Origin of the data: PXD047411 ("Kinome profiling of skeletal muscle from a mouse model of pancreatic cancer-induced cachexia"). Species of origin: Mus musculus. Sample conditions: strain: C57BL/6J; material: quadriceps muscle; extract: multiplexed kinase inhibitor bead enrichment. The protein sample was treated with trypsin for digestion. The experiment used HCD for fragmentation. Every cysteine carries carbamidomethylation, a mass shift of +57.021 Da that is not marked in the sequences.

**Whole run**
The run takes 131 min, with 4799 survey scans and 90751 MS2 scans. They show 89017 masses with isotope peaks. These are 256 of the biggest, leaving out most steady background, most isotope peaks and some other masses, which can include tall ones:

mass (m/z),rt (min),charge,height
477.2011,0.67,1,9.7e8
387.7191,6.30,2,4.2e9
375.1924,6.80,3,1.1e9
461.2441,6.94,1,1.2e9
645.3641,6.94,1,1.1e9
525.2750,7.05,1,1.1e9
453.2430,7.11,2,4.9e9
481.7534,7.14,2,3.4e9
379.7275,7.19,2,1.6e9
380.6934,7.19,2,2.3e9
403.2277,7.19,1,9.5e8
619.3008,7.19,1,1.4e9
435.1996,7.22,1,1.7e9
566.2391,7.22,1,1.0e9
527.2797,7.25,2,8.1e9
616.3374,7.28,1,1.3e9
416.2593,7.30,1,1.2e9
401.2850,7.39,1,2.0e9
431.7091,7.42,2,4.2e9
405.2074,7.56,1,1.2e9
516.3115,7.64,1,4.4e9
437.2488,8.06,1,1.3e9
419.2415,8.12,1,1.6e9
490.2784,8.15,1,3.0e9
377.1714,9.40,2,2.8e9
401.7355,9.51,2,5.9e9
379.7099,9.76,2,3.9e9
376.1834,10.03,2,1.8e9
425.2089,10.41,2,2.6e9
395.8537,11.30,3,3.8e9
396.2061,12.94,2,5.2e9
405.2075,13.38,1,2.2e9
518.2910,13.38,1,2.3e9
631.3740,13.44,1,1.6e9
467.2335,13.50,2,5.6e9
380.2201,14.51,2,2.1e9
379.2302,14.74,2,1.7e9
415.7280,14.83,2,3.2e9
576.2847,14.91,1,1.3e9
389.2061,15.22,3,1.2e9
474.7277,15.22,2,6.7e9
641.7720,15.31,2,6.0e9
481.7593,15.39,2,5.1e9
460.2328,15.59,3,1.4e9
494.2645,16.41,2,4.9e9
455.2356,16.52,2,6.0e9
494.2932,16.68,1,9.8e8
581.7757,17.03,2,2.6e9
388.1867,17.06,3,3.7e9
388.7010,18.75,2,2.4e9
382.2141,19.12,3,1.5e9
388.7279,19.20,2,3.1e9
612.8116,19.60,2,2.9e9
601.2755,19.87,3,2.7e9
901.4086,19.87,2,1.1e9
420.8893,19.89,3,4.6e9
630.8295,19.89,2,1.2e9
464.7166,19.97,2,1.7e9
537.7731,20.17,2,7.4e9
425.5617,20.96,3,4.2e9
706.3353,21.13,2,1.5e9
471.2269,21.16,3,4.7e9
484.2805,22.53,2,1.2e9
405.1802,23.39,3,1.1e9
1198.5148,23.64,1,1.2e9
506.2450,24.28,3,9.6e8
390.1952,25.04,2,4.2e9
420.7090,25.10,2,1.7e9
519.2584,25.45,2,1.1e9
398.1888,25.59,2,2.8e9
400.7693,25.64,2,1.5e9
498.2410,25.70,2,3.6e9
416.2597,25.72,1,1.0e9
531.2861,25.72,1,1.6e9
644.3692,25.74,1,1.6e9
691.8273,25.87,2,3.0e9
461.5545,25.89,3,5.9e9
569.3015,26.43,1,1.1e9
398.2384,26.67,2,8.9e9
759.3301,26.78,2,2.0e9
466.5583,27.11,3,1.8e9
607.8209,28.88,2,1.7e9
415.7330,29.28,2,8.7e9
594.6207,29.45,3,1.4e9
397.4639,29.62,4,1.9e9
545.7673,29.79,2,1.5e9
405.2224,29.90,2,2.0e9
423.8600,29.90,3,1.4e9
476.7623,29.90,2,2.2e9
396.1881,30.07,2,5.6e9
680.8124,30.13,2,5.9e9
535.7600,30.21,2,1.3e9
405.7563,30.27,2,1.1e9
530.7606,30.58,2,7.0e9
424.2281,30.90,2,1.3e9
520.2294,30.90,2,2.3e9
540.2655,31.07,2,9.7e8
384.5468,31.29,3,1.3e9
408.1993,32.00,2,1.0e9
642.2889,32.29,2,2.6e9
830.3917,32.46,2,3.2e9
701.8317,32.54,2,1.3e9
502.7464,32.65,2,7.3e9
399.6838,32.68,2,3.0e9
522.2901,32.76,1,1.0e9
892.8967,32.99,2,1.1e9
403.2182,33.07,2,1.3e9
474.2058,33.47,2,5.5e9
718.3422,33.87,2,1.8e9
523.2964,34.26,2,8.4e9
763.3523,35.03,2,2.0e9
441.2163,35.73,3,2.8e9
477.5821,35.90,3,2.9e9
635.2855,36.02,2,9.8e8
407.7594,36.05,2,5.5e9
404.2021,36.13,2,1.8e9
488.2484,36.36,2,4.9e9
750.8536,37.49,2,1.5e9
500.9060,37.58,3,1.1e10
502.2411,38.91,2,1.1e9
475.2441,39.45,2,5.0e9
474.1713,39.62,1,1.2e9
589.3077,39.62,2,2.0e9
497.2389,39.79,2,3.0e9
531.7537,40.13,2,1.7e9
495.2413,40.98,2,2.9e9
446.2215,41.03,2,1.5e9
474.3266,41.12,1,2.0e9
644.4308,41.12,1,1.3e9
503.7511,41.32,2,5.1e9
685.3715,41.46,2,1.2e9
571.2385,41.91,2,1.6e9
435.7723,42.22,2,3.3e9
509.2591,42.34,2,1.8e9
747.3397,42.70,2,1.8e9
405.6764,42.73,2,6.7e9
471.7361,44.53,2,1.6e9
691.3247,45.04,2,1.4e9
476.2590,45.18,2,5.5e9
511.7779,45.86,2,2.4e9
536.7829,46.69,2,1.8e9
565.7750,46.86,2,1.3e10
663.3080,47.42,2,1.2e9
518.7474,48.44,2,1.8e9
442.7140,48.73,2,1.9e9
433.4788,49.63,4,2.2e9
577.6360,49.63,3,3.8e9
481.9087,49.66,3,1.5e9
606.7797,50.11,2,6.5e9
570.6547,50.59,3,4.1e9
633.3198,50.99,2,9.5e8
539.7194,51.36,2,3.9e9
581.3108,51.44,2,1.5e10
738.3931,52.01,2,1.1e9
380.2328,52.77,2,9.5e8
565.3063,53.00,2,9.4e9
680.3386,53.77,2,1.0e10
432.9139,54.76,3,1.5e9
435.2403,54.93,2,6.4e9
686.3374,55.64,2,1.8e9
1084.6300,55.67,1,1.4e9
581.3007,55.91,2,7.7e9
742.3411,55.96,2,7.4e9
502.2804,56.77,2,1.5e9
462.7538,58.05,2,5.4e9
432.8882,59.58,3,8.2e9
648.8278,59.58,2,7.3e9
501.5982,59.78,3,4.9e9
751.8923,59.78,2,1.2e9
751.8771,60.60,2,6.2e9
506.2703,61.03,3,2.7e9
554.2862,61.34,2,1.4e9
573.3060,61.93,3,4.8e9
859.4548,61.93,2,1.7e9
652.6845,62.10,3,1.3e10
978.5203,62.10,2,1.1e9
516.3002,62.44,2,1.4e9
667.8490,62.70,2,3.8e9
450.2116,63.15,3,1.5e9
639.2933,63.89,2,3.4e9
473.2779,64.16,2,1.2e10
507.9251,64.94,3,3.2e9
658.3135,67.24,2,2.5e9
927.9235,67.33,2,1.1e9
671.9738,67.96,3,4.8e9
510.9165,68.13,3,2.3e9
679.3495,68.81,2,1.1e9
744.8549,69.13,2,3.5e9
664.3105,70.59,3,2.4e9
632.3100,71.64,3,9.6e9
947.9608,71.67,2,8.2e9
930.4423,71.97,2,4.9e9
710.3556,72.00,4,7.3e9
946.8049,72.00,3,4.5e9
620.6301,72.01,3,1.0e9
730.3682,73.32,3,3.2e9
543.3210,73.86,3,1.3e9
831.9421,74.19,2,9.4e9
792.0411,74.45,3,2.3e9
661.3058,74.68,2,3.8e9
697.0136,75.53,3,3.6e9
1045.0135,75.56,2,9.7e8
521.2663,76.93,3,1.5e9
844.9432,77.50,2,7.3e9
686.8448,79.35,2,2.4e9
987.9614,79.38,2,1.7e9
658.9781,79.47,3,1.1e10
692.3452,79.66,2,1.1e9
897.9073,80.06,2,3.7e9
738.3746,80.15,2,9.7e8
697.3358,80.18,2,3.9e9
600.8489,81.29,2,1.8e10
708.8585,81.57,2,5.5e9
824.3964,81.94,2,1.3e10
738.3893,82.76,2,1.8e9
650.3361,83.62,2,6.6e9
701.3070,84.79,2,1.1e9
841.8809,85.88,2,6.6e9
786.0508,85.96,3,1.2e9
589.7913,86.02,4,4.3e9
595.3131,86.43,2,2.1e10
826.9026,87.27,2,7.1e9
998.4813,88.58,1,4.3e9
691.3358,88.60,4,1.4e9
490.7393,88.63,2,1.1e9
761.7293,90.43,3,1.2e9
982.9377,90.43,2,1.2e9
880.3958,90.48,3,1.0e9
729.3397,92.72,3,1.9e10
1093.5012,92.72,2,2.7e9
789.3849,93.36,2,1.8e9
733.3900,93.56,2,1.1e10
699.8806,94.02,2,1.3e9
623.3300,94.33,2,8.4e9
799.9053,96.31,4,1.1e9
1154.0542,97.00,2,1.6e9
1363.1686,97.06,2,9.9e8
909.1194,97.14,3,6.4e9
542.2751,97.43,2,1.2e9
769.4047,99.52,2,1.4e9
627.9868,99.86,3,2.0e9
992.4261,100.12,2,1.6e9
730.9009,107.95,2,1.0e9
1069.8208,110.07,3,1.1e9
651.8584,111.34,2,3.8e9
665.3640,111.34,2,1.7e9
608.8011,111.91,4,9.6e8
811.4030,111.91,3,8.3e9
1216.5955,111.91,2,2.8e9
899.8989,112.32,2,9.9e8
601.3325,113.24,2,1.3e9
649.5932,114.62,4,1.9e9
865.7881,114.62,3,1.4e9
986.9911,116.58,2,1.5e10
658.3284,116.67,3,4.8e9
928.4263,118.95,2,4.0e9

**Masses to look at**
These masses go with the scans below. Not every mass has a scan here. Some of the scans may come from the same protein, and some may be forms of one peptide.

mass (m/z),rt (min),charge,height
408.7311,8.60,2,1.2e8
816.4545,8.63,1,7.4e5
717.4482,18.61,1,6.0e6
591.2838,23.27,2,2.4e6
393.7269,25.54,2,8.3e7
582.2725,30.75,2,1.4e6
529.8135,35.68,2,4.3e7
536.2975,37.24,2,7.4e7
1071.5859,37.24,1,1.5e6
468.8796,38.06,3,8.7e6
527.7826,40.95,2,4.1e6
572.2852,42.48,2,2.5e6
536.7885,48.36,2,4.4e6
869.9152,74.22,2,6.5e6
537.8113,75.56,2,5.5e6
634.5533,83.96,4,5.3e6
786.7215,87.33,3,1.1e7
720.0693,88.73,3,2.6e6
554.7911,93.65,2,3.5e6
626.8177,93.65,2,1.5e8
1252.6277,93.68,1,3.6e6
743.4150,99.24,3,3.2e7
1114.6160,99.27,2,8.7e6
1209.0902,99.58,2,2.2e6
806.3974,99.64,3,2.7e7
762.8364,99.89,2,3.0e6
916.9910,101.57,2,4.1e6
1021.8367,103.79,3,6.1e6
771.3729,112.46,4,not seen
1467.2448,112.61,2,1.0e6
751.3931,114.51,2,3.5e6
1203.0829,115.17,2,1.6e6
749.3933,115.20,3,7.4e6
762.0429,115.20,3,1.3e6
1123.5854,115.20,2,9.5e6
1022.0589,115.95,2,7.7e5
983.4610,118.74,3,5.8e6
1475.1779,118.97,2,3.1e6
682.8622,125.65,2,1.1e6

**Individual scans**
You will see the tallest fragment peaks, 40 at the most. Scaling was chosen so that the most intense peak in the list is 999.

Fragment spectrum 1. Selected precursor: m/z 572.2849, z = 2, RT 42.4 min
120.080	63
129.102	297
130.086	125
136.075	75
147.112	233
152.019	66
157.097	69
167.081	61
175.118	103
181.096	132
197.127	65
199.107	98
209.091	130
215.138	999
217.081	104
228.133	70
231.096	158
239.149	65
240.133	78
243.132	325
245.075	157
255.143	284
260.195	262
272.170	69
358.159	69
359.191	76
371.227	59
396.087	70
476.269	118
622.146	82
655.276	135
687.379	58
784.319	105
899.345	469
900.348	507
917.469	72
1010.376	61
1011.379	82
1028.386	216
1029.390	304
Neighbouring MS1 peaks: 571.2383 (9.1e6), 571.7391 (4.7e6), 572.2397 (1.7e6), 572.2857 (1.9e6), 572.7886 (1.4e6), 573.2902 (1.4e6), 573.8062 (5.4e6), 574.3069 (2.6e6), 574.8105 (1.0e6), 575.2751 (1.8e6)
Peak labels: y2 +PD 231.096, y3 +K 359.191, y8 917.469, b2-H2O 209.091, a2 199.107, Imm-F 120.080
Top candidate: EPPSFVQKPD
Conf.: likely

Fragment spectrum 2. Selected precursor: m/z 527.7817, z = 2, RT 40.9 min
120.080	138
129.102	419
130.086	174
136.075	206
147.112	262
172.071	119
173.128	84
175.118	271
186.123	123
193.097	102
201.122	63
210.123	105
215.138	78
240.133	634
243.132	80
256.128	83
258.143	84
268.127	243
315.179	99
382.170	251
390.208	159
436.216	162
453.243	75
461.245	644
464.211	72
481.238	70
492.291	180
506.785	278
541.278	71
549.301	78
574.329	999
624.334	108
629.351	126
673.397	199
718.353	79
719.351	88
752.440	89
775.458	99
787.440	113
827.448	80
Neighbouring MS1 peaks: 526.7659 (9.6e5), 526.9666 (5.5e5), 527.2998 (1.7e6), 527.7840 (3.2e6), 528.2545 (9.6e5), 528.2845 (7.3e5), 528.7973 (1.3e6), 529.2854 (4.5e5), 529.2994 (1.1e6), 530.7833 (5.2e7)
Peak labels: y1 +R 175.118, y3 +SQ 390.208, y4 +A 461.245, y5 +I 574.329, y6 +V 673.397, y7 +N 787.440, b3 +N[-17.0265]GI 268.127, b4 +N 382.170, b5 +V 481.238, b5-NH3 464.211, a3 240.133, a5 453.243
Top candidate: N[-17.0265]GINVIASQR
Conf.: toss-up

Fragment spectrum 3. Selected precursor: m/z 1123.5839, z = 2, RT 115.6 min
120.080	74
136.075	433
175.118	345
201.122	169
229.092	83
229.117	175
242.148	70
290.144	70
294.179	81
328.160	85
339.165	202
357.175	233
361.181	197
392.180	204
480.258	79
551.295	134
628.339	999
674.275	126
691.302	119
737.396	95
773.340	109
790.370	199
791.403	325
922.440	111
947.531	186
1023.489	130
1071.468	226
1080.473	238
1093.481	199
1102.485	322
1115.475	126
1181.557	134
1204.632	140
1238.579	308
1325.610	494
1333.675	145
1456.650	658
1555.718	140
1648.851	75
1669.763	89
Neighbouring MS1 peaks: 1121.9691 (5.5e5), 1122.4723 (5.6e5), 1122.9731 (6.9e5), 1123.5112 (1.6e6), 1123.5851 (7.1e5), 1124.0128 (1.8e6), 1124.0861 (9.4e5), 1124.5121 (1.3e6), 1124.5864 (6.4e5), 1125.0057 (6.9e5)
Peak labels: y2 +FK 294.179, y3 +W 480.258, y4 +A 551.295, y6 +SV 737.396, y8 +PI 947.531, y11 +GAE 1204.632, y12 +E 1333.675, y15 +TTI 1648.851, b2 +EV 229.117, b3 +Q 357.175, b3-H2O 339.165, a2 201.122, Imm-F 120.080
Top candidate: EVQLQTTIEGAEPISVAWFK
Conf.: near certain

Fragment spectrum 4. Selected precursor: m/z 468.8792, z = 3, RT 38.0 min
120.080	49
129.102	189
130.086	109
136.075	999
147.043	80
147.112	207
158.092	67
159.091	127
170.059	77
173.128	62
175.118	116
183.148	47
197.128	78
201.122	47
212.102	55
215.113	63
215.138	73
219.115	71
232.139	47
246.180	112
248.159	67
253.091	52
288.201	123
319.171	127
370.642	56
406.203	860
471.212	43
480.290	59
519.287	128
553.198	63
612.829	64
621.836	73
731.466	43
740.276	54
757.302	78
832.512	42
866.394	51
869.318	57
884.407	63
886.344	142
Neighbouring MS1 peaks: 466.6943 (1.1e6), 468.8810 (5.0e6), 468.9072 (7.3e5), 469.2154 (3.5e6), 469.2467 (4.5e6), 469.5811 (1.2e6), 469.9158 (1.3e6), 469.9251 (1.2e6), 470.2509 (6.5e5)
Peak labels: y1 +R 175.118, y2 +G 232.139, y3 +S 319.171, y4 +S 406.203, y5 +I 519.287, b3 +WFH 471.212, b6 +DGN 757.302, b7 +E 886.344, y1-NH3 158.092, y2-NH3 215.113, b6-NH3 740.276, b6-NH3^2 370.642, b7-NH3 869.318, IS-CO internal 173.128, IS internal 201.122, HD internal 253.091, Imm-F 120.080, Imm-W 159.091
Top candidate: WFHDGNEISSGR
Conf.: near certain

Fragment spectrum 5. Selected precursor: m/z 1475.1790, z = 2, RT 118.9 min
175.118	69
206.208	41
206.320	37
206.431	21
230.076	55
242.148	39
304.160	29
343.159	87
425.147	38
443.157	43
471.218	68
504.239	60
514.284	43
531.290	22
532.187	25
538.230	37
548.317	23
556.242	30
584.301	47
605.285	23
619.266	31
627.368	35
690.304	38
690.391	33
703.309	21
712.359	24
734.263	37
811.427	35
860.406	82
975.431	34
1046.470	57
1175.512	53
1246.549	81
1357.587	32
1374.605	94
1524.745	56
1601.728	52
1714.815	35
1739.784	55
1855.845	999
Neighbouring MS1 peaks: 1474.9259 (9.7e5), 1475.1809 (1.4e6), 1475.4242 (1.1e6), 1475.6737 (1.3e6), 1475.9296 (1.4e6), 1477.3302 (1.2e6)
Peak labels: y6 605.285, b5 514.284, b6 +I 627.368
Top candidate: SAILEILSSTVEDSGQYN[+0.9840]CYIENASGK
Conf.: toss-up
Runners-up: SAILEILSSTVEDSGQ[+0.9840]YNCYIENASGK, long shot; SAILEILSSTVEDSGQYNCYIENASGK selected as M+1, long shot
A deamidated peptide is hard to tell from a heavier isotope of the unmodified one.

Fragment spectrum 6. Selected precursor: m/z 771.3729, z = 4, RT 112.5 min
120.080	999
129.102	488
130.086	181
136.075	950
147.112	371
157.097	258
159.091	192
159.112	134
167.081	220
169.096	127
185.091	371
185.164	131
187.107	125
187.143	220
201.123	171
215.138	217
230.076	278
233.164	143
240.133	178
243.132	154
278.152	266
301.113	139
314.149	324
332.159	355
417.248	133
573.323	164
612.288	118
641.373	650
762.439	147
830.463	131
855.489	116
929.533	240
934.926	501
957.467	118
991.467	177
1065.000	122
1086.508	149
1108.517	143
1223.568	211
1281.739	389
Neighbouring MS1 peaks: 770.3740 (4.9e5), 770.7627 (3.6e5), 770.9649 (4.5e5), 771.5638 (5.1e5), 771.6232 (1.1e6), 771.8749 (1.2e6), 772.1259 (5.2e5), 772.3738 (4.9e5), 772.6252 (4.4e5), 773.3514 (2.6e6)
Peak labels: y1 +K 147.112, y5 573.323, y7 +EK 830.463, y8 +V 929.533, y12 1281.739, y12^2 641.373, y14^2 +LE 762.439, y16^2 +SV 855.489, b2 +ND 230.076, b3 +A 301.113, y1-H2O 129.102, y1-NH3 130.086, PAA internal 240.133, Imm-Y 136.075
Top candidate: NDAGM[+15.9949]Q[+0.9840]ECYATLSVLEPAAIVEKPESIK selected as M+2
Conf.: toss-up
Runners-up: NDAGM[+15.9949]QECYATLSVLEPAAIVEKPESIK selected as M+3, long shot
A deamidated peptide is hard to tell from a heavier isotope of the unmodified one.

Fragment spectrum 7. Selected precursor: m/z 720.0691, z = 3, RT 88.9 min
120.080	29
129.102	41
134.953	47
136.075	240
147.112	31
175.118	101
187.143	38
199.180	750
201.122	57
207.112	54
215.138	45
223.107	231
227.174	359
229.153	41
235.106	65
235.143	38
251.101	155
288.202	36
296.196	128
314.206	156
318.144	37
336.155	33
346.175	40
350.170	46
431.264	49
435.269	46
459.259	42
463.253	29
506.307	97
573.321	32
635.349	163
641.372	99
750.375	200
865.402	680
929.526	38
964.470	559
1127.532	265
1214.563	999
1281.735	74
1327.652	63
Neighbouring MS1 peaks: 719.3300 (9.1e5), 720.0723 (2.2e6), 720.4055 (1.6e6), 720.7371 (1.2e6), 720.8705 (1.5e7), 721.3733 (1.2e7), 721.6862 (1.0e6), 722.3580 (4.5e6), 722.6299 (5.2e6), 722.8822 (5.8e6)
Peak labels: y1 +K 147.112, y5 573.321, y8 +VEK 929.526, y12 1281.735, y12^2 641.372, b2 +YA 235.106, b3 +T 336.155, y1-H2O 129.102, b3-H2O 318.144, a2 207.112, Imm-Y 136.075
Top candidate: YATLSVLEPAAIVEKPESIK
Conf.: very likely

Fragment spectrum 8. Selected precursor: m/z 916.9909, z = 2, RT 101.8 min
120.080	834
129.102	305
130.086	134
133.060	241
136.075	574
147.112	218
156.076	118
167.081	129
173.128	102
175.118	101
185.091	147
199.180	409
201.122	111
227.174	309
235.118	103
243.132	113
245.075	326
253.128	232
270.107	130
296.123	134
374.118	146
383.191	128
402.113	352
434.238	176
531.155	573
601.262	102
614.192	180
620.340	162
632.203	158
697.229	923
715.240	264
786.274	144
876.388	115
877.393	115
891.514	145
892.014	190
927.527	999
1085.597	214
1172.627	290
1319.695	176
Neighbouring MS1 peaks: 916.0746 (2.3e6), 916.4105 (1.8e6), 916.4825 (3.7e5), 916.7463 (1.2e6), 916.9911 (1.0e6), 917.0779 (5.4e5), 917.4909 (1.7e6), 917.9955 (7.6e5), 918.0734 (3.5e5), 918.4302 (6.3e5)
Peak labels: y1 +K 147.112, y3 +TW 434.238, y5 +SV 620.340, y8 +PPI 927.527, y10 +GT 1085.597, y11 +S 1172.627, y12 +F 1319.695, b2 +IL 227.174, y1-H2O 129.102, y1-NH3 130.086, a2 199.180, Imm-F 120.080
Top candidate: ILEGTFSGTPPISVTWK
Conf.: near certain

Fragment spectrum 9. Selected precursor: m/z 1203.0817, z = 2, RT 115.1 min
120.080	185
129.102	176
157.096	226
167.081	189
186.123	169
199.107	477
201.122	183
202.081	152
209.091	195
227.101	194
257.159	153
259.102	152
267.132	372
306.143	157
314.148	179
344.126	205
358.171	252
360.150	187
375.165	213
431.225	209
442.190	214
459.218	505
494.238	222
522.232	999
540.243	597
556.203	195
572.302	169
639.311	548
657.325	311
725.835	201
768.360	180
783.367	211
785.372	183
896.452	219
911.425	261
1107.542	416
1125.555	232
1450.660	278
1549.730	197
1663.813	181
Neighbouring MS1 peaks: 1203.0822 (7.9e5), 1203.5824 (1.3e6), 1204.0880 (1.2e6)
Peak labels: y2 +TF 267.132, b2 +EP 227.101, b6 657.325, b7 +Q 785.372, b10 +KPD 1125.555, b2-H2O 209.091, b3-H2O 306.143, b5-H2O 540.243, b6-H2O 639.311, b7-NH3 768.360, b8-NH3 896.452, b10-H2O 1107.542, b13-H2O 1450.660, b13-H2O^2 725.835, b14-H2O 1549.730, b15-NH3 1663.813, b17-NH3^2 911.425, a2 199.107, VT internal 201.122, SN internal 202.081, QK internal 257.159, GSN internal 259.102, DPM internal 344.126, GSNV internal 358.171, TGSN internal 360.150, PSFV internal 431.225, PDPMD internal 556.203, Imm-F 120.080
Top candidate: EPPSFVQKPDPMDVLTGSNVTF
Conf.: toss-up

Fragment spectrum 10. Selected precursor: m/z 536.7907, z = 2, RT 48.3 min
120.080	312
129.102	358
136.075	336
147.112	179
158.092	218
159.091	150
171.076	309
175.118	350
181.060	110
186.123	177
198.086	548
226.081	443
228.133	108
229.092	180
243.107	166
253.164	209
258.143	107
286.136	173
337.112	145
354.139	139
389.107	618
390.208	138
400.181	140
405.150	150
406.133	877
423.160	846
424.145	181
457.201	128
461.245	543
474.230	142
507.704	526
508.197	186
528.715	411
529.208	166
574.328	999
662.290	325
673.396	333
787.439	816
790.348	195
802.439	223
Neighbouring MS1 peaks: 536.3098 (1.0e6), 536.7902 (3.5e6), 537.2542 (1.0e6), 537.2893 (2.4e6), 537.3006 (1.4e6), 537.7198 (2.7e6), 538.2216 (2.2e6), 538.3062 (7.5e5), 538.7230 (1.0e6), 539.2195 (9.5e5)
Peak labels: y1 +R 175.118, y3 +SQ 390.208, y4 +A 461.245, y5 +I 574.328, y6 +V 673.396, y7 +N 787.439, b3 +N[+0.9840]GI 286.136, b4 +N 400.181, y1-NH3 158.092, a3 258.143
Top candidate: N[+0.9840]GINVIASQR
Conf.: very likely

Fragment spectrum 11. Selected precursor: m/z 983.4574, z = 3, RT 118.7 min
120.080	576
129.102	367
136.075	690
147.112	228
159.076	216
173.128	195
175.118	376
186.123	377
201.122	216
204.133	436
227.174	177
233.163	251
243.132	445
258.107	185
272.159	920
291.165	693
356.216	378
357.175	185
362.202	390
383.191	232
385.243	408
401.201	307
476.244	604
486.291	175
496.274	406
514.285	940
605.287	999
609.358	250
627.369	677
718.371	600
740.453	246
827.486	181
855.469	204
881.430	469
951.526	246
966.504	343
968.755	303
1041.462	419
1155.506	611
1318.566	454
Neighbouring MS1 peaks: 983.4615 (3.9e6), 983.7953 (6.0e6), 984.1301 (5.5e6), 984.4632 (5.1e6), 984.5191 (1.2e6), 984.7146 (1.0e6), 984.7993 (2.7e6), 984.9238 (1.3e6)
Peak labels: y1 +K 147.112, y2 +G 204.133, y3 +S 291.165, y4 +A 362.202, y5 +N 476.244, y6 +E 605.287, y7 +I 718.371, y8 +Y 881.430, y9 +C 1041.462, y10 +N 1155.506, y11 +Y 1318.566, b2 +SA 159.076, b3 +I 272.159, b4 +L 385.243, b5 +E 514.285, b6 +I 627.369, b7 +L 740.453, b8 +S 827.486, y1-H2O 129.102, y2-H2O 186.123, b5-H2O 496.274, b6-H2O 609.358, a5 486.291, LS-CO internal 173.128, LS internal 201.122, IL internal 227.174, LE internal 243.132, ILE internal 356.216, IEN internal 357.175, Imm-Y 136.075
Top candidate: SAILEILSSTVEDSGQYNCYIENASGK
Conf.: near certain

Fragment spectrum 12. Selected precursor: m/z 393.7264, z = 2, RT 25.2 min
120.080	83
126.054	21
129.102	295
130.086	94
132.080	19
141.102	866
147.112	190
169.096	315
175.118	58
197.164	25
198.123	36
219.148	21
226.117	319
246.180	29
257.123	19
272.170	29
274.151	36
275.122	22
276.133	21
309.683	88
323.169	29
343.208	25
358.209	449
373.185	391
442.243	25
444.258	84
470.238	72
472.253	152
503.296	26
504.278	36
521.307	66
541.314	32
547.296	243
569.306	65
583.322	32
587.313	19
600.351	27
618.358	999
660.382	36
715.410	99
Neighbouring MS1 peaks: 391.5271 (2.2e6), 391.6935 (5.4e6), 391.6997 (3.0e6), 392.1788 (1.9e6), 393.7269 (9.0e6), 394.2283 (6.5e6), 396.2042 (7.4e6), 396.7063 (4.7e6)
Peak labels: y1 +K 147.112, y2 +V 246.180, y4 +QF 521.307, y5 +P 618.358, y5^2 309.683, y6 +P 715.410, y6^2 358.209, b2 +AP 169.096, y1-H2O 129.102, y1-NH3 130.086, y4-H2O 503.296, y4-NH3 504.278, a2 141.102, PQ-CO internal 198.123, PQ internal 226.117, QF internal 276.133, PPQ internal 323.169, PQF internal 373.185, PPQF internal 470.238, PQFV internal 472.253, PPQFV internal 569.306, Imm-F 120.080
Top candidate: APPQFVK
Conf.: near certain

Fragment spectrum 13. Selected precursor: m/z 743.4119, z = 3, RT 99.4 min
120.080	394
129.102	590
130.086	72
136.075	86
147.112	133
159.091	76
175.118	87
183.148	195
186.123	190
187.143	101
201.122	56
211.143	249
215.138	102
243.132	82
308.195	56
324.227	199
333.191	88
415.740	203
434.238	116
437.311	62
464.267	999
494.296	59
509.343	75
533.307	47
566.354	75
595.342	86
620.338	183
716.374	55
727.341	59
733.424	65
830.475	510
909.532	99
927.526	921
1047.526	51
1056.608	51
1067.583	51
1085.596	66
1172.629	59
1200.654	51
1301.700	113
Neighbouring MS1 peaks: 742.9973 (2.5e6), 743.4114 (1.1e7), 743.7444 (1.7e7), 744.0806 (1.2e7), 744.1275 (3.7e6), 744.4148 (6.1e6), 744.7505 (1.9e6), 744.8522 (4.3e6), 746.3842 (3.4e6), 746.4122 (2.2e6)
Relative to scan 8, this peptide measures about 395.25 Da heavier. Shared peaks include scan 8's y1, y3, y5, y8, y10 and y11.
Peak labels: y1 +K 147.112, y2 +W 333.191, y3 +T 434.238, y4 +V 533.307, y5 +S 620.338, y6 +I 733.424, y7 +P 830.475, y7^2 415.740, y8 +P 927.526, y8^2 464.267, y10 +GT 1085.596, y11 +S 1172.629, b2 +GK 186.123, b5 +PLI 509.343, b9 909.532, b10 +F 1056.608, b12 +SG 1200.654, b13 +T 1301.700, y1-H2O 129.102, y1-NH3 130.086, y10-H2O 1067.583, PL-CO internal 183.148, IS internal 201.122, PL internal 211.143, LE-CO internal 215.138, LE internal 243.132, PPI internal 308.195, PLI internal 324.227, PLIL internal 437.311, PPISV internal 494.296, PLILE internal 566.354, PPISVT internal 595.342, Imm-F 120.080, Imm-W 159.091
Top candidate: GKPLILEGTFSGTPPISVTWK
Conf.: near certain

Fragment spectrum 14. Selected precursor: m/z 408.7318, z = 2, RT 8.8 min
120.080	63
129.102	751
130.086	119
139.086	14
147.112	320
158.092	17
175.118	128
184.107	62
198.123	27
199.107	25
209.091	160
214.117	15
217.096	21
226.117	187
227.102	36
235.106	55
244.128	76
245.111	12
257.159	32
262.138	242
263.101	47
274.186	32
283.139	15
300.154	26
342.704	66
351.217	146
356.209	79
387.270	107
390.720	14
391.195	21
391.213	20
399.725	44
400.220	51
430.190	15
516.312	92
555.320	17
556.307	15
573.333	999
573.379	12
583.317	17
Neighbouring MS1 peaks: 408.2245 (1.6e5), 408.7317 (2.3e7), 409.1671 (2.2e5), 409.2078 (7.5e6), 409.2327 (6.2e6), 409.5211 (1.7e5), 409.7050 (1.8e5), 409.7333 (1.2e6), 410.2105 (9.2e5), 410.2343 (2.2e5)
Peak labels: y1 +R 175.118, y2 +V 274.186, y3 +I 387.270, y4 +E 516.312, y5 +G 573.333, y6^2 +K 351.217, b2 +DK 244.128, b4 +GE 430.190, y1-NH3 158.092, y2-NH3 257.159, y5-H2O 555.320, y5-NH3 556.307, y6-NH3^2 342.704, b2-H2O 226.117, b2-NH3 227.102, b3-H2O 283.139, parent-H2O^2 399.725, parent-NH3^2 400.220, GEI internal 300.154
Top candidate: DKGEIVR
Conf.: near certain

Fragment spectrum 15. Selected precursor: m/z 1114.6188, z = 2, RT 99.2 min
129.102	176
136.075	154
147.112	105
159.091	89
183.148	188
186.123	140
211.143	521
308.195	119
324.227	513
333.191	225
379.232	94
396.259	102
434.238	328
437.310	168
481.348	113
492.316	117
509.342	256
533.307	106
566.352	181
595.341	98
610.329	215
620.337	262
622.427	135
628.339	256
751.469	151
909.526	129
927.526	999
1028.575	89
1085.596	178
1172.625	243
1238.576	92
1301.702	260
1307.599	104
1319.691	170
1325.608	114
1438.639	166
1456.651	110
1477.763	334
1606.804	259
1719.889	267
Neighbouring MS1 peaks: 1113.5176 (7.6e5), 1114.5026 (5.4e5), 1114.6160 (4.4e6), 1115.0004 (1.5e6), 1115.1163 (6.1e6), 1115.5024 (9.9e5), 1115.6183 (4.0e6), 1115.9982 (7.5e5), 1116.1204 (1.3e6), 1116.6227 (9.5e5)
Same neutral mass as scan 13, in a different charge state and at about the same time. Shared peaks include scan 13's y1, y2, y3, y4, y5, y8, y10 and y11.
Peak labels: y1 +K 147.112, y2 +W 333.191, y3 +T 434.238, y4 +V 533.307, y5 +S 620.337, y8 +PPI 927.526, y9 +T 1028.575, y10 +G 1085.596, y11 +S 1172.625, y12 +F 1319.691, y14 +GT 1477.763, y15 +E 1606.804, y16 +L 1719.889, b2 +GK 186.123, b4 +PL 396.259, b5 +I 509.342, b6 +L 622.427, b7 +E 751.469, b13 1301.702, y1-H2O 129.102, b4-NH3 379.232, b5-NH3 492.316, a5 481.348, PL-CO internal 183.148, PL internal 211.143, PPI internal 308.195, PLI internal 324.227, PLIL internal 437.310, PLILE internal 566.352, PPISVT internal 595.341, Imm-W 159.091
Top candidate: GKPLILEGTFSGTPPISVTWK
Conf.: near certain

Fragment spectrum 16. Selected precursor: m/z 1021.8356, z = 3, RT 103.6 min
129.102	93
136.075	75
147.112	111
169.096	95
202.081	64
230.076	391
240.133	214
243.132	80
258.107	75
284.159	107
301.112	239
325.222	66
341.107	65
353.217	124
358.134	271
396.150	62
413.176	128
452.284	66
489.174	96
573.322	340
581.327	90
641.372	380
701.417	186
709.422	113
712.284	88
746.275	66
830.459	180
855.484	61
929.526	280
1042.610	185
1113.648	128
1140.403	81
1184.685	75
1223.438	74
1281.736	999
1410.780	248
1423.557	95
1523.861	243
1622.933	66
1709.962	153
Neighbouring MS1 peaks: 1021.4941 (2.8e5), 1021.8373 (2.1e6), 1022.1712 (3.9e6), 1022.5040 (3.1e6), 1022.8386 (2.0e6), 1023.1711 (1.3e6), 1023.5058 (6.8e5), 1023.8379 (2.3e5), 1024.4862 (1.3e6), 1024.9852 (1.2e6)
Against scan 7, this peptide measures about 905.30 Da heavier. The peaks in common include that scan's y1, y5, y8, y12 and y12^2. Moved by the same mass: that scan's b2 to 1140.403 (b10 here).
Peak labels: y1 +K 147.112, y5 573.322, y6 +K 701.417, y7 +E 830.459, y8 +V 929.526, y9 +I 1042.610, y10 +A 1113.648, y11 +A 1184.685, y12 +P 1281.736, y12^2 641.372, y13 +E 1410.780, y14 +L 1523.861, y15 +V 1622.933, y16 +S 1709.962, y16^2 855.484, b2 +ND 230.076, b3 +A 301.112, b4 +G 358.134, b5 +M 489.174, b7 +QE 746.275, b10 +CYA 1140.403, y1-H2O 129.102, b4-NH3 341.107, b11-H2O 1223.438, b13-H2O 1423.557, a2 202.081, PA internal 169.096, PAA internal 240.133, LE internal 243.132, QE internal 258.107, PAAI internal 353.217, PAAIV internal 452.284, PAAIVE internal 581.327, Imm-Y 136.075
Top candidate: NDAGMQECYATLSVLEPAAIVEKPESIK
Conf.: near certain

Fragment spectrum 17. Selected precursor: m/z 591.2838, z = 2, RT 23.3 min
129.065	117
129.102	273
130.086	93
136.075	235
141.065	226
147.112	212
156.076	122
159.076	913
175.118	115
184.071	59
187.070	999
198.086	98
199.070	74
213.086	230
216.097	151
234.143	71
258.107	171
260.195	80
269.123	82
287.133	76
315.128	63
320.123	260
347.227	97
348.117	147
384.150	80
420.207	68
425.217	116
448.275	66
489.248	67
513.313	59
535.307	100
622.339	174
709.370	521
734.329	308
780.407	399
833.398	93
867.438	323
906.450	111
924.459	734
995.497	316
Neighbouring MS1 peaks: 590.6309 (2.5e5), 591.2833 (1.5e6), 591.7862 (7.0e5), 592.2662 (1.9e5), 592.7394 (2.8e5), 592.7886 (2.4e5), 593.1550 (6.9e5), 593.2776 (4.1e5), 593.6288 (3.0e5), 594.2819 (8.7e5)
Peak labels: y1 +K 147.112, y2 +L 260.195, y3 +S 347.227, y4 +T 448.275, y5 +S 535.307, y6 +S 622.339, y7 +S 709.370, y8 +A 780.407, y9 +S 867.438, y10 +G 924.459, y11 +A 995.497, b2 +N[+0.9840]A 187.070, b3 +A 258.107, b4 +G 315.128, y1-H2O 129.102, y1-NH3 130.086, y9-H2O^2 425.217, y10-H2O 906.450, y11-H2O^2 489.248, b5-H2O 384.150, a2 159.076, a4 287.133, AG internal 129.065, AGS-H2O internal 198.086, AGS internal 216.097
Top candidate: N[+0.9840]AAGSASSSTSLK
Conf.: near certain

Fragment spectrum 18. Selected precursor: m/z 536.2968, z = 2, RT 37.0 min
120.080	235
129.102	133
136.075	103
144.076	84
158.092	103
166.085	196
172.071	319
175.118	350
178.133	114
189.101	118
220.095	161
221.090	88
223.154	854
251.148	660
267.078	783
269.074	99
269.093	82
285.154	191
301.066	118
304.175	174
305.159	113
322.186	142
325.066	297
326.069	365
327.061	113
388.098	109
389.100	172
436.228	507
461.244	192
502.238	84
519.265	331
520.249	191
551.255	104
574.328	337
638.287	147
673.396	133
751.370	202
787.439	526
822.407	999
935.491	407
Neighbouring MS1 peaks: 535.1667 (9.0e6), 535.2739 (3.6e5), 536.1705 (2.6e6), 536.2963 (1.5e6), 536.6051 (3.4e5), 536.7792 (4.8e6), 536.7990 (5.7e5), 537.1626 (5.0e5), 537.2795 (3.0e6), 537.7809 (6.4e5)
Compared with scan 10, the neutral mass is about 0.99 Da lighter. The peaks in common include that scan's y1, y4, y5, y6 and y7. Moved by the same mass: that scan's b3 to 285.154.
Peak labels: y1 +R 175.118, y4 +ASQ 461.244, y5 +I 574.328, y6 +V 673.396, y7 +N 787.439, b2 +NG 172.071, b3 +I 285.154, y1-NH3 158.092, a2 144.076
Top candidate: NGINVIASQR
Conf.: near certain

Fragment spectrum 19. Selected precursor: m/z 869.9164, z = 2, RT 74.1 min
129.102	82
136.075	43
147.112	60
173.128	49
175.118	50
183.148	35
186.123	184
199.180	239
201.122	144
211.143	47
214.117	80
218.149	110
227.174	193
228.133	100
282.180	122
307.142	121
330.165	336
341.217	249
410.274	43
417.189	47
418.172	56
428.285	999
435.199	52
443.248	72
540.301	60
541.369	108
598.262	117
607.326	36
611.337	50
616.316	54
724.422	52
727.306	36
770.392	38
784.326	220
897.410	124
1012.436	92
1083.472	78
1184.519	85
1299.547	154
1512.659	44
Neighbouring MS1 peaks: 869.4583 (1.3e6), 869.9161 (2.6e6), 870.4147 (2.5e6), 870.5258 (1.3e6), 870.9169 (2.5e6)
Peak labels: y1 +K 147.112, y2 +C 307.142, y3 +Q 435.199, y4 +Y 598.262, y5 +E 727.306, y6 +G 784.326, y7 +I 897.410, y8 +D 1012.436, y9 +A 1083.472, y10 +T 1184.519, y11 +D 1299.547, y13 +NV 1512.659, b2 +IL 227.174, b3 +N 341.217, y1-H2O 129.102, y3-H2O 417.189, y3-NH3 418.172, a2 199.180, NV-CO internal 186.123, NV internal 214.117, LN internal 228.133, Imm-Y 136.075
Top candidate: ILNVDTADIGEYQCK
Conf.: near certain

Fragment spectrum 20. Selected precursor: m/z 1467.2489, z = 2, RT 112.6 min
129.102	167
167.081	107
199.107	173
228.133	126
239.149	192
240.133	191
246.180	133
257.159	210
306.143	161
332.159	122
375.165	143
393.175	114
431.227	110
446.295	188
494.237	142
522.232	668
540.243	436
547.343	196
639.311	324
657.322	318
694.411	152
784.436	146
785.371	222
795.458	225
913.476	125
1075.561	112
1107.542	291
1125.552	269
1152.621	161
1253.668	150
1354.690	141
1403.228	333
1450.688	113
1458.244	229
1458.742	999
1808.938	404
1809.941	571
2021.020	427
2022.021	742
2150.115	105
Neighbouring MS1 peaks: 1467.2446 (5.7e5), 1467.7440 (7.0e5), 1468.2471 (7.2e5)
Peak labels: y2 +VK 246.180, y4 +SI 446.295, y5 +T 547.343, y6 +F 694.411, y7 +T 795.458, y11 1152.621, y12 +T 1253.668, y17 1808.938, y19 +PD 2021.020, b6 657.322, b8 +QK 913.476, b10 +PD 1125.552, y1-H2O 129.102, b3-H2O 306.143, b4-H2O 393.175, b5-H2O 540.243, b6-H2O 639.311, b10-H2O 1107.542, a2 199.107, parent-H2O^2 1458.244, parent-NH3^2 1458.742, VQ internal 228.133, QK internal 257.159, PSF internal 332.159, PSFV internal 431.227, y17 iso1 1809.941, y19 iso1 2022.021
Top candidate: EPPSFVQKPDPMDVLTGSNVTFTSIVK
Conf.: very likely

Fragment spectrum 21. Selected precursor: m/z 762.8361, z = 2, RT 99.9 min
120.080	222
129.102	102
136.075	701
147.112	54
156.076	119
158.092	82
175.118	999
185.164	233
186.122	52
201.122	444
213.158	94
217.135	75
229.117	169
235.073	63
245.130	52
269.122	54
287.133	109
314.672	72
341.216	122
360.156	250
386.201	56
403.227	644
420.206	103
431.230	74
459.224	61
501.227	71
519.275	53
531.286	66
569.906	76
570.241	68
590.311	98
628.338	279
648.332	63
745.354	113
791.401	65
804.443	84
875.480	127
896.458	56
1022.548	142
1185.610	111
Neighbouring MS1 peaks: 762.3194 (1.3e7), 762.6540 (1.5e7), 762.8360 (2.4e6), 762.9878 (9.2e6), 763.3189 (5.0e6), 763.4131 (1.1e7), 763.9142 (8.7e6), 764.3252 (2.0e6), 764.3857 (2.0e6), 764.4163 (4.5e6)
Peak labels: no ion series assigned
Top candidate: unassigned

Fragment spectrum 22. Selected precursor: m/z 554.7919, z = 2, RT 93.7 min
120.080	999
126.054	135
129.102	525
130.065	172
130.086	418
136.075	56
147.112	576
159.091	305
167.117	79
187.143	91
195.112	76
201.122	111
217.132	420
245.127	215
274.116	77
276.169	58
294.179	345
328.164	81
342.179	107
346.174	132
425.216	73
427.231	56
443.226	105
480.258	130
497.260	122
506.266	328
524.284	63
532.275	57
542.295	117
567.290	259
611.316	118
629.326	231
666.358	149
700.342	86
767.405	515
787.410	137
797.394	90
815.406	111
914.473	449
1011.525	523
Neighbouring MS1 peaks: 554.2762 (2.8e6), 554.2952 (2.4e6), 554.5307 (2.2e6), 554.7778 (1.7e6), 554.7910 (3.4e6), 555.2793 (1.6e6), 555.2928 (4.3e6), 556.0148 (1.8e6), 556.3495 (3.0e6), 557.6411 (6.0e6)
Peak labels: y1 +K 147.112, y2 +F 294.179, y3 +W 480.258, y4 +S 567.290, y5 +V 666.358, y6 +T 767.405, y7 +F 914.473, y8 +P 1011.525, y8^2 506.266, b2 +PP 195.112, b3 +F 342.179, b4 +T 443.226, b5 +V 542.295, b6 +S 629.326, b7 +W 815.406, y1-H2O 129.102, y1-NH3 130.086, y2-H2O 276.169, y8-H2O^2 497.260, b4-H2O 425.216, b5-H2O 524.284, b6-H2O 611.316, b7-H2O 797.394, a2 167.117, a7 787.410, TV internal 201.122, PF-CO internal 217.132, PF internal 245.127, SW internal 274.116, PFT-H2O internal 328.164, PFT internal 346.174, PFTVS internal 532.275, Imm-F 120.080, Imm-W 159.091
Top candidate: PPFTVSWFK
Conf.: near certain

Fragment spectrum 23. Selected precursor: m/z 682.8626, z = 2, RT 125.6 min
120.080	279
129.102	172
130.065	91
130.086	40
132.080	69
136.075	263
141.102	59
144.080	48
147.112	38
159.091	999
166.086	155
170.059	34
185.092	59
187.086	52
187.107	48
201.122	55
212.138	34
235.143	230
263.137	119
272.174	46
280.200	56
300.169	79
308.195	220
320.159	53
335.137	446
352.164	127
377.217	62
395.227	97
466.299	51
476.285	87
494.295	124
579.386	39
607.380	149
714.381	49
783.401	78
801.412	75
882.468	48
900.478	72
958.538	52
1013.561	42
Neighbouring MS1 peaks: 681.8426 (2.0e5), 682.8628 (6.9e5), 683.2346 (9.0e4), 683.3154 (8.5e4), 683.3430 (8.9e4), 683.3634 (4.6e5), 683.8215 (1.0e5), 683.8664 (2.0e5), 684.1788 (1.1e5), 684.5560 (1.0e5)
Peak labels: y1 +F 166.086, y2 +W 352.164, y8 958.538, b2 +VY 263.137, b3 +G 320.159, b7 714.381, b8 +S 801.412, b9 +V 900.478, b10 +L 1013.561, b8-H2O 783.401, b9-H2O 882.468, a2 235.143, SP internal 185.092, SV internal 187.107, IS internal 201.122, LW-CO internal 272.174, LW internal 300.169, PPI internal 308.195, SPPI internal 395.227, PPISV internal 494.295, PPISVL internal 607.380, Imm-F 120.080, Imm-Y 136.075, Imm-W 159.091
Top candidate: VYGSPPISVLWF
Conf.: near certain

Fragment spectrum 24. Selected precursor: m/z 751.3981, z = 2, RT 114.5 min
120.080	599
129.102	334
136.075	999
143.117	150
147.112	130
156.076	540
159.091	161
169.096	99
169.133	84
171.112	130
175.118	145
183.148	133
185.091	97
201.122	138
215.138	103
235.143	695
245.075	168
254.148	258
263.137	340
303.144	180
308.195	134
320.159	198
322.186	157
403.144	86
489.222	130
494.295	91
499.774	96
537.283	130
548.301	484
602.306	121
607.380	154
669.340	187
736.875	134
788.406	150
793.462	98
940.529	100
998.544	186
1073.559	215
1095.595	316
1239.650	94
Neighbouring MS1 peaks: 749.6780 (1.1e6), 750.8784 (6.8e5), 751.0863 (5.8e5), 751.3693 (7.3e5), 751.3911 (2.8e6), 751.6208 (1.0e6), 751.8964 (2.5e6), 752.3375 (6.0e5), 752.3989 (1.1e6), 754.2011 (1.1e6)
Compared with scan 23, the neutral mass is about 137.07 Da heavier. Recurring here: that scan's b2 and b3. Shifted by that mass: scan 23's y8 to 1095.595 (y9 here).
Peak labels: y1 +H 156.076, y2 +F 303.144, y3 +W 489.222, y4 +L 602.306, y6 +SV 788.406, y8 +PI 998.544, y8^2 499.774, y9 +P 1095.595, y9^2 548.301, y11 +GS 1239.650, b2 +VY 263.137, b3 +G 320.159, a2 235.143, SP internal 185.091, IS internal 201.122, PPI internal 308.195, PPISV internal 494.295, PPISVL internal 607.380, Imm-F 120.080, Imm-Y 136.075, Imm-W 159.091
Top candidate: VYGSPPISVLWFH
Conf.: very likely

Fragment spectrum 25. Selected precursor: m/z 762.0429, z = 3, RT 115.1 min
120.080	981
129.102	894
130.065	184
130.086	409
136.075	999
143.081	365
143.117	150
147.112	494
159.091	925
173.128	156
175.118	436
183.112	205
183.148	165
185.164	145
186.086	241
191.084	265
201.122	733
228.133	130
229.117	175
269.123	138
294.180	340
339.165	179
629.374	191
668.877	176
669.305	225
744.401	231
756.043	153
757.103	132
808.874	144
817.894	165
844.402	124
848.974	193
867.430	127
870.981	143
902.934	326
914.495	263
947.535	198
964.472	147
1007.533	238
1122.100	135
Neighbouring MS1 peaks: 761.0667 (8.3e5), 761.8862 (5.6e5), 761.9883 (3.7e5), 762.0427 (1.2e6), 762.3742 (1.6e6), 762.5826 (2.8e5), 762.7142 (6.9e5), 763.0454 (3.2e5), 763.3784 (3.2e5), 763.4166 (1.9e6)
Peak labels: y1 +K 147.112, y2 +F 294.180, y8 947.535, y17^2 964.472, b2 +EV 229.117, y1-H2O 129.102, y1-NH3 130.086, b3-H2O 339.165, a2 201.122, parent-H2O^3 756.043, Imm-F 120.080, Imm-W 159.091
Top candidate: EVQLQTTIEGAEPISVAWFK, carrying a potassium ion in place of a proton (+37.956 Da) at an undetermined site
Conf.: toss-up

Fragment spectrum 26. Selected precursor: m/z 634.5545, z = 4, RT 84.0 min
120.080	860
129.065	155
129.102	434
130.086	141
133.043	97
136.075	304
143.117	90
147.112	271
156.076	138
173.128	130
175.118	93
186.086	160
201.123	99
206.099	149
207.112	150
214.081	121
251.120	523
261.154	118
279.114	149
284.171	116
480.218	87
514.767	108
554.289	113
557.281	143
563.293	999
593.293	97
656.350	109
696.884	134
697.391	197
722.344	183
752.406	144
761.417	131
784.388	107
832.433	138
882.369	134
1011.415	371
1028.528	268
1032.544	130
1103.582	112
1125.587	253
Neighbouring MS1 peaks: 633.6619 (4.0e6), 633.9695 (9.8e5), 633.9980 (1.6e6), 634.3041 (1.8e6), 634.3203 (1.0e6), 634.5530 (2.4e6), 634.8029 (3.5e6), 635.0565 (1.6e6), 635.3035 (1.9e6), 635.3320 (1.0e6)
Peak labels: y1 +K 147.112, y2 +H 284.171, y4 +SW 557.281, y5 +V 656.350, y8 +PFQ 1028.528, y8^2 514.767, y9 +P 1125.587, y9^2 563.293, b2 +GA 129.065, b5 +DVH 480.218, b7 +LE 722.344, b8 +C 882.369, b9 +E 1011.415, y1-H2O 129.102, y1-NH3 130.086, y9-H2O^2 554.289, QG internal 186.086, Imm-F 120.080, Imm-C(cam) 133.043
Top candidate: GADVHLECELQGTPPFQVSWHK
Conf.: near certain

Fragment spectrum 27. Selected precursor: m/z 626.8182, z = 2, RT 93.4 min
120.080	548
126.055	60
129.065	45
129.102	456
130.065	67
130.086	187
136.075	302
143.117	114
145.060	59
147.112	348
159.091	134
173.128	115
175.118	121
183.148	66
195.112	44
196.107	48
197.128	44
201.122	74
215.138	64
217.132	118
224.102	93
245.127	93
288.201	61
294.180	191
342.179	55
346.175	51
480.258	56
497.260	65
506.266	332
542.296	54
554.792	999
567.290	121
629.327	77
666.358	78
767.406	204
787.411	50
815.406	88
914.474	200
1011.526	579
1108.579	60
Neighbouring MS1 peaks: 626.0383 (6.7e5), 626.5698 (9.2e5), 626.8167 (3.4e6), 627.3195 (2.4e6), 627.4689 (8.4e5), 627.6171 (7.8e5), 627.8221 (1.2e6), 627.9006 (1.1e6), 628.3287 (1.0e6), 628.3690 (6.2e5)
Relative to scan 22, this peptide measures about 144.05 Da heavier. The two peak together, so the shorter may have broken off the longer in the ion source. Shared peaks include that scan's y2, y3, y4, y5, y6, y7, y8 and y8^2.
Peak labels: y1 +K 147.112, y2 +F 294.180, y3 +W 480.258, y4 +S 567.290, y5 +V 666.358, y6 +T 767.406, y7 +F 914.474, y8 +P 1011.526, y8^2 506.266, y9 +P 1108.579, y9^2 554.792, b2 +GS 145.060, y1-H2O 129.102, y1-NH3 130.086, y8-H2O^2 497.260, b3-H2O 224.102, TV-CO internal 173.128, PP internal 195.112, TV internal 201.122, PF-CO internal 217.132, PF internal 245.127, PPF internal 342.179, PFT internal 346.175, PPFTV internal 542.296, PPFTVS internal 629.327, Imm-F 120.080, Imm-W 159.091
Top candidate: GSPPFTVSWFK
Conf.: near certain

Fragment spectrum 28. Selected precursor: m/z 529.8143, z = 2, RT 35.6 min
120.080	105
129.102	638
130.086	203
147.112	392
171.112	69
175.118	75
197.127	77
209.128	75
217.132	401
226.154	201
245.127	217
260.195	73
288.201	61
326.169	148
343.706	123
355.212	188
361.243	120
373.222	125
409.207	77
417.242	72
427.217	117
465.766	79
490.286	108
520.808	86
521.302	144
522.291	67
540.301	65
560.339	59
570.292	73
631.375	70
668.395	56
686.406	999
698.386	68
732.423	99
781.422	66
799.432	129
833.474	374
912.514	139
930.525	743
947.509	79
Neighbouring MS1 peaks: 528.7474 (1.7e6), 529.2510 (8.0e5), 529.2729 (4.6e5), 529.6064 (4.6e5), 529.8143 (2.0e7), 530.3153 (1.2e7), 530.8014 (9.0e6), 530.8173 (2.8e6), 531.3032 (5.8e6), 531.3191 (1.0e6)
Peak labels: y1 +K 147.112, y2 +L 260.195, y3 +T 361.243, y4 +E 490.286, y6 +PV 686.406, y6^2 343.706, y7 +F 833.474, y7^2 417.242, y8 +P 930.525, y8^2 465.766, b2 +KP 226.154, b3 +F 373.222, b6 +PVE 698.386, b7 +T 799.432, b8 +L 912.514, y1-H2O 129.102, y1-NH3 130.086, y6-H2O 668.395, b2-NH3 209.128, b3-H2O 355.212, b7-H2O 781.422, parent-H2O^2 520.808, parent-NH3^2 521.302, PV internal 197.127, PF-CO internal 217.132, PF internal 245.127, PVE internal 326.169, PVET internal 427.217, PVETL internal 540.301, PFPVE internal 570.292, Imm-F 120.080
Top candidate: KPFPVETLK
Conf.: near certain
Another precursor seems to contribute: LGSATASINVK, charge 2, m/z 530.80; its peaks: b2 171.112, y5 560.339, y6 631.375, y7 732.423, y10 947.509

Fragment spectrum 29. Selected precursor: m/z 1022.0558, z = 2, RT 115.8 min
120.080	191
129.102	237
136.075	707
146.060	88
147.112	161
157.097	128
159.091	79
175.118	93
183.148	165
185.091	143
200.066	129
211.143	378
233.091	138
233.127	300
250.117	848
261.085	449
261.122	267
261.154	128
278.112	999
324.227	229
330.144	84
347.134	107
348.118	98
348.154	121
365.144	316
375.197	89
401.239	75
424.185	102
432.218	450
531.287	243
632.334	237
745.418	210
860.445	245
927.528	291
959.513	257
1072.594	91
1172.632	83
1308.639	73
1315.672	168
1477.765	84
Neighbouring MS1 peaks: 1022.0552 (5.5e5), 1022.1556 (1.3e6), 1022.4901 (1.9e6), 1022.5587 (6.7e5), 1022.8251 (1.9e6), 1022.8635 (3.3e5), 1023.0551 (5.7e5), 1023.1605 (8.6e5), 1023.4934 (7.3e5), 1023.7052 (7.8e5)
Compared with scan 13, the neutral mass is about 185.12 Da lighter. The peaks in common include scan 13's y1, y8 and y11. Shifted by that mass: scan 13's b5 to 324.227 (b3 here).
Peak labels: y1 +K 147.112, y8 927.528, y11 +SGT 1172.632, y14 +GTF 1477.765, y16^2 +LE 860.445, b2 +PL 211.143, b3 +I 324.227, y1-H2O 129.102, a2 183.148, ISVT internal 401.239, Imm-F 120.080, Imm-W 159.091
Top candidate: PLILEGTFSGTPPISVTWK
Conf.: likely

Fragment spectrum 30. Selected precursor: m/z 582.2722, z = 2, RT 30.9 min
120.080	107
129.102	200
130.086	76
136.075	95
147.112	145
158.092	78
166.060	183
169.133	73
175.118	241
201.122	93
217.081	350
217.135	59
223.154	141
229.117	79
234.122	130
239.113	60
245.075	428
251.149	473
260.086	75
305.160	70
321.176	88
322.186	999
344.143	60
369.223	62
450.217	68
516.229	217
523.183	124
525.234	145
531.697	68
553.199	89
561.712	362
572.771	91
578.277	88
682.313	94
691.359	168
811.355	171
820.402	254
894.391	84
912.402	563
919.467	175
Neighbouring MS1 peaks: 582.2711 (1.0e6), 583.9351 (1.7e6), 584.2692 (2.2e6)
Peak labels: y1 +K 147.112, y3 +SS 321.176, y4 +E 450.217, y5 +Q 578.277, y6 +I 691.359, y7 +E 820.402, y8 +V 919.467, b2 +DE 245.075, b3 +V 344.143, y1-H2O 129.102, y1-NH3 130.086, a2 217.081
Top candidate: DEVEIQESSK
Conf.: near certain

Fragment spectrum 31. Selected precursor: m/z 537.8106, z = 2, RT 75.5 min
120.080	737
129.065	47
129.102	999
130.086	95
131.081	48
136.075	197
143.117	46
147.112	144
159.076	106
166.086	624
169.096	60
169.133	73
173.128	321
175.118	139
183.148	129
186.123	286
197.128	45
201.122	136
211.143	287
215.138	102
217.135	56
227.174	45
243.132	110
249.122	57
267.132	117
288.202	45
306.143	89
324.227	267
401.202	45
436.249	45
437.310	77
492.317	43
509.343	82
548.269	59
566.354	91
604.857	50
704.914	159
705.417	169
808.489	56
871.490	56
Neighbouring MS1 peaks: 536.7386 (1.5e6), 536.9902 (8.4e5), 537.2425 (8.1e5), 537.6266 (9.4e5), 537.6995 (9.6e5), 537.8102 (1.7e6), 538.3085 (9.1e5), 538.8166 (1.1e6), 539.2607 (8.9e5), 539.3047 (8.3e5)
Peak labels: y1 +F 166.086, y2 +T 267.132, b2 +GK 186.123, b5 +PLI 509.343, b8 +LEG 808.489, y2-H2O 249.122, y3-H2O 306.143, y5-H2O 548.269, y8-H2O 871.490, b2-NH3 169.096, b5-NH3 492.317, PLI internal 324.227, LEGT internal 401.202, PLIL internal 437.310, PLILE internal 566.354, Imm-F 120.080
Top candidate: GKPLILEGTF
Conf.: likely

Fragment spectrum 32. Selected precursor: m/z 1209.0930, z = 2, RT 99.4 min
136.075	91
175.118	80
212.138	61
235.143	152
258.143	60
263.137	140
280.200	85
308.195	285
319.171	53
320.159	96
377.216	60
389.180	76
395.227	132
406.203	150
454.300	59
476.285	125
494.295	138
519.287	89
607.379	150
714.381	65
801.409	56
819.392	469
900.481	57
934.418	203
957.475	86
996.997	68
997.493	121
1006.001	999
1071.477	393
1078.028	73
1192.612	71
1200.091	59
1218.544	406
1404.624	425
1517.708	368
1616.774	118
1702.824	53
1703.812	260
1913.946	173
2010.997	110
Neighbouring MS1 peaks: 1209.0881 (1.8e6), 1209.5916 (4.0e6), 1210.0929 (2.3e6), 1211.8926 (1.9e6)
Compared with scan 24, the neutral mass is about 915.39 Da heavier. Shared peaks include that scan's b2 and b3. Shifted by that mass: scan 24's y1 to 1071.477 (y10 here), y2 to 1218.544 (y11 here), y3 to 1404.624 (y12 here), y4 to 1517.708 (y13 here), y6 to 1703.812 (y15 here).
Peak labels: y1 +R 175.118, y3 +SG 319.171, y4 +S 406.203, y5 +I 519.287, y8 +GNE 819.392, y9 +D 934.418, y10 +H 1071.477, y11 +F 1218.544, y12 +W 1404.624, y13 +L 1517.708, y14 +V 1616.774, y15 +S 1703.812, y17 +PI 1913.946, y17^2 957.475, y18 +P 2010.997, y18^2 1006.001, y20^2 +GS 1078.028, b2 +VY 263.137, b3 +G 320.159, b7 714.381, b8 +S 801.409, b9 +V 900.481, y18-H2O^2 996.997, b4-H2O 389.180, b18-H2O^2 997.493, a2 235.143, parent-H2O^2 1200.091, PPI internal 308.195, SPPI internal 395.227, PPISV internal 494.295, PPISVL internal 607.379, Imm-Y 136.075
Top candidate: VYGSPPISVLWFHDGNEISSGR
Conf.: near certain

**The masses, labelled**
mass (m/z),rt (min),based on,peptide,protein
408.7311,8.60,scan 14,DKGEIVR,Ttn
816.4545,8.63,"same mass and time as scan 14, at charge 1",DKGEIVR,Ttn
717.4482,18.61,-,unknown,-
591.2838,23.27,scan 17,N[+0.9840]AAGSASSSTSLK,Ttn
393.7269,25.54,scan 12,APPQFVK,Ttn
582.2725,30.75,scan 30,DEVEIQESSK,Ttn
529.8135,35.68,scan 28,KPFPVETLK,Ttn
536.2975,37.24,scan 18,NGINVIASQR,Ttn
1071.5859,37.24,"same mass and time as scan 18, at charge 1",NGINVIASQR,Ttn
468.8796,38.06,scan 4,WFHDGNEISSGR,Ttn
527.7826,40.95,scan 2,N[-17.0265]GINVIASQR (only a guess),"Ttn, if the peptide is right"
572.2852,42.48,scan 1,EPPSFVQKPD (uncertain),"Ttn, if the peptide is right"
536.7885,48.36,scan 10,N[+0.9840]GINVIASQR,Ttn
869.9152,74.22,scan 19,ILNVDTADIGEYQCK,Ttn
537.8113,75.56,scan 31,GKPLILEGTF (uncertain),"Ttn, if the peptide is right"
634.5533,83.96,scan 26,GADVHLECELQGTPPFQVSWHK,Ttn
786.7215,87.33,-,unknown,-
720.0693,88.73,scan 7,YATLSVLEPAAIVEKPESIK,Ttn
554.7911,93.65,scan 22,PPFTVSWFK,Ttn
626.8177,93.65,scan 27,GSPPFTVSWFK,Ttn
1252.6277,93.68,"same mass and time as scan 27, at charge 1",GSPPFTVSWFK,Ttn
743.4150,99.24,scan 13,GKPLILEGTFSGTPPISVTWK,Ttn
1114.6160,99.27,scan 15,GKPLILEGTFSGTPPISVTWK,Ttn
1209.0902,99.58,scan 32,VYGSPPISVLWFHDGNEISSGR,Ttn
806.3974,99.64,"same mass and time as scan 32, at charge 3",VYGSPPISVLWFHDGNEISSGR,Ttn
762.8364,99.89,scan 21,unknown,-
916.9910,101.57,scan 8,ILEGTFSGTPPISVTWK,Ttn
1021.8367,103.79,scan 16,NDAGMQECYATLSVLEPAAIVEKPESIK,Ttn
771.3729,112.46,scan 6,NDAGM[+15.9949]Q[+0.9840]ECYATLSVLEPAAIVEKPESIK selected as M+2 (uncertain),Ttn
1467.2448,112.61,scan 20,EPPSFVQKPDPMDVLTGSNVTFTSIVK,Ttn
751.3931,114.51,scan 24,VYGSPPISVLWFH,Ttn
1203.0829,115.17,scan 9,EPPSFVQKPDPMDVLTGSNVTF (uncertain),"Ttn, if the peptide is right"
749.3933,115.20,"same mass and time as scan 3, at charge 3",EVQLQTTIEGAEPISVAWFK,Ttn
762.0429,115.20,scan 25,"EVQLQTTIEGAEPISVAWFK plus a potassium ion in place of a proton (+37.956 Da), site not determined (only a guess)","Ttn, if the peptide is right"
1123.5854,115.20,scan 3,EVQLQTTIEGAEPISVAWFK,Ttn
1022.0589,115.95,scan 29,PLILEGTFSGTPPISVTWK (uncertain),"Ttn, if the peptide is right"
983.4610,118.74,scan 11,SAILEILSSTVEDSGQYNCYIENASGK,Ttn
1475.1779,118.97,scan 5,SAILEILSSTVEDSGQYN[+0.9840]CYIENASGK (only a guess),"Ttn, if the peptide is right"
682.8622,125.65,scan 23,VYGSPPISVLWF,Ttn

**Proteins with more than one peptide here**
- Scans 3, 4, 6, 7, 8, 10, 11, 12, 13, 14, 15, 16, 17, 18, 19, 20, 22, 23, 24, 26, 27, 28, 30 and 32: 21 peptides of Titin (Ttn, A2ASS6). These scans cover residues 8230-8239, 8270-8282, 8292-8322, 8346-8360, 8378-8384, 8396-8422, 8457-8484, 8593-8614, 8661-8698, 8770-8790, 8792-8801 and 8810-8836 of its 35213 residues. Scans 1, 2, 5, 9, 25, 29 and 31 may belong here too.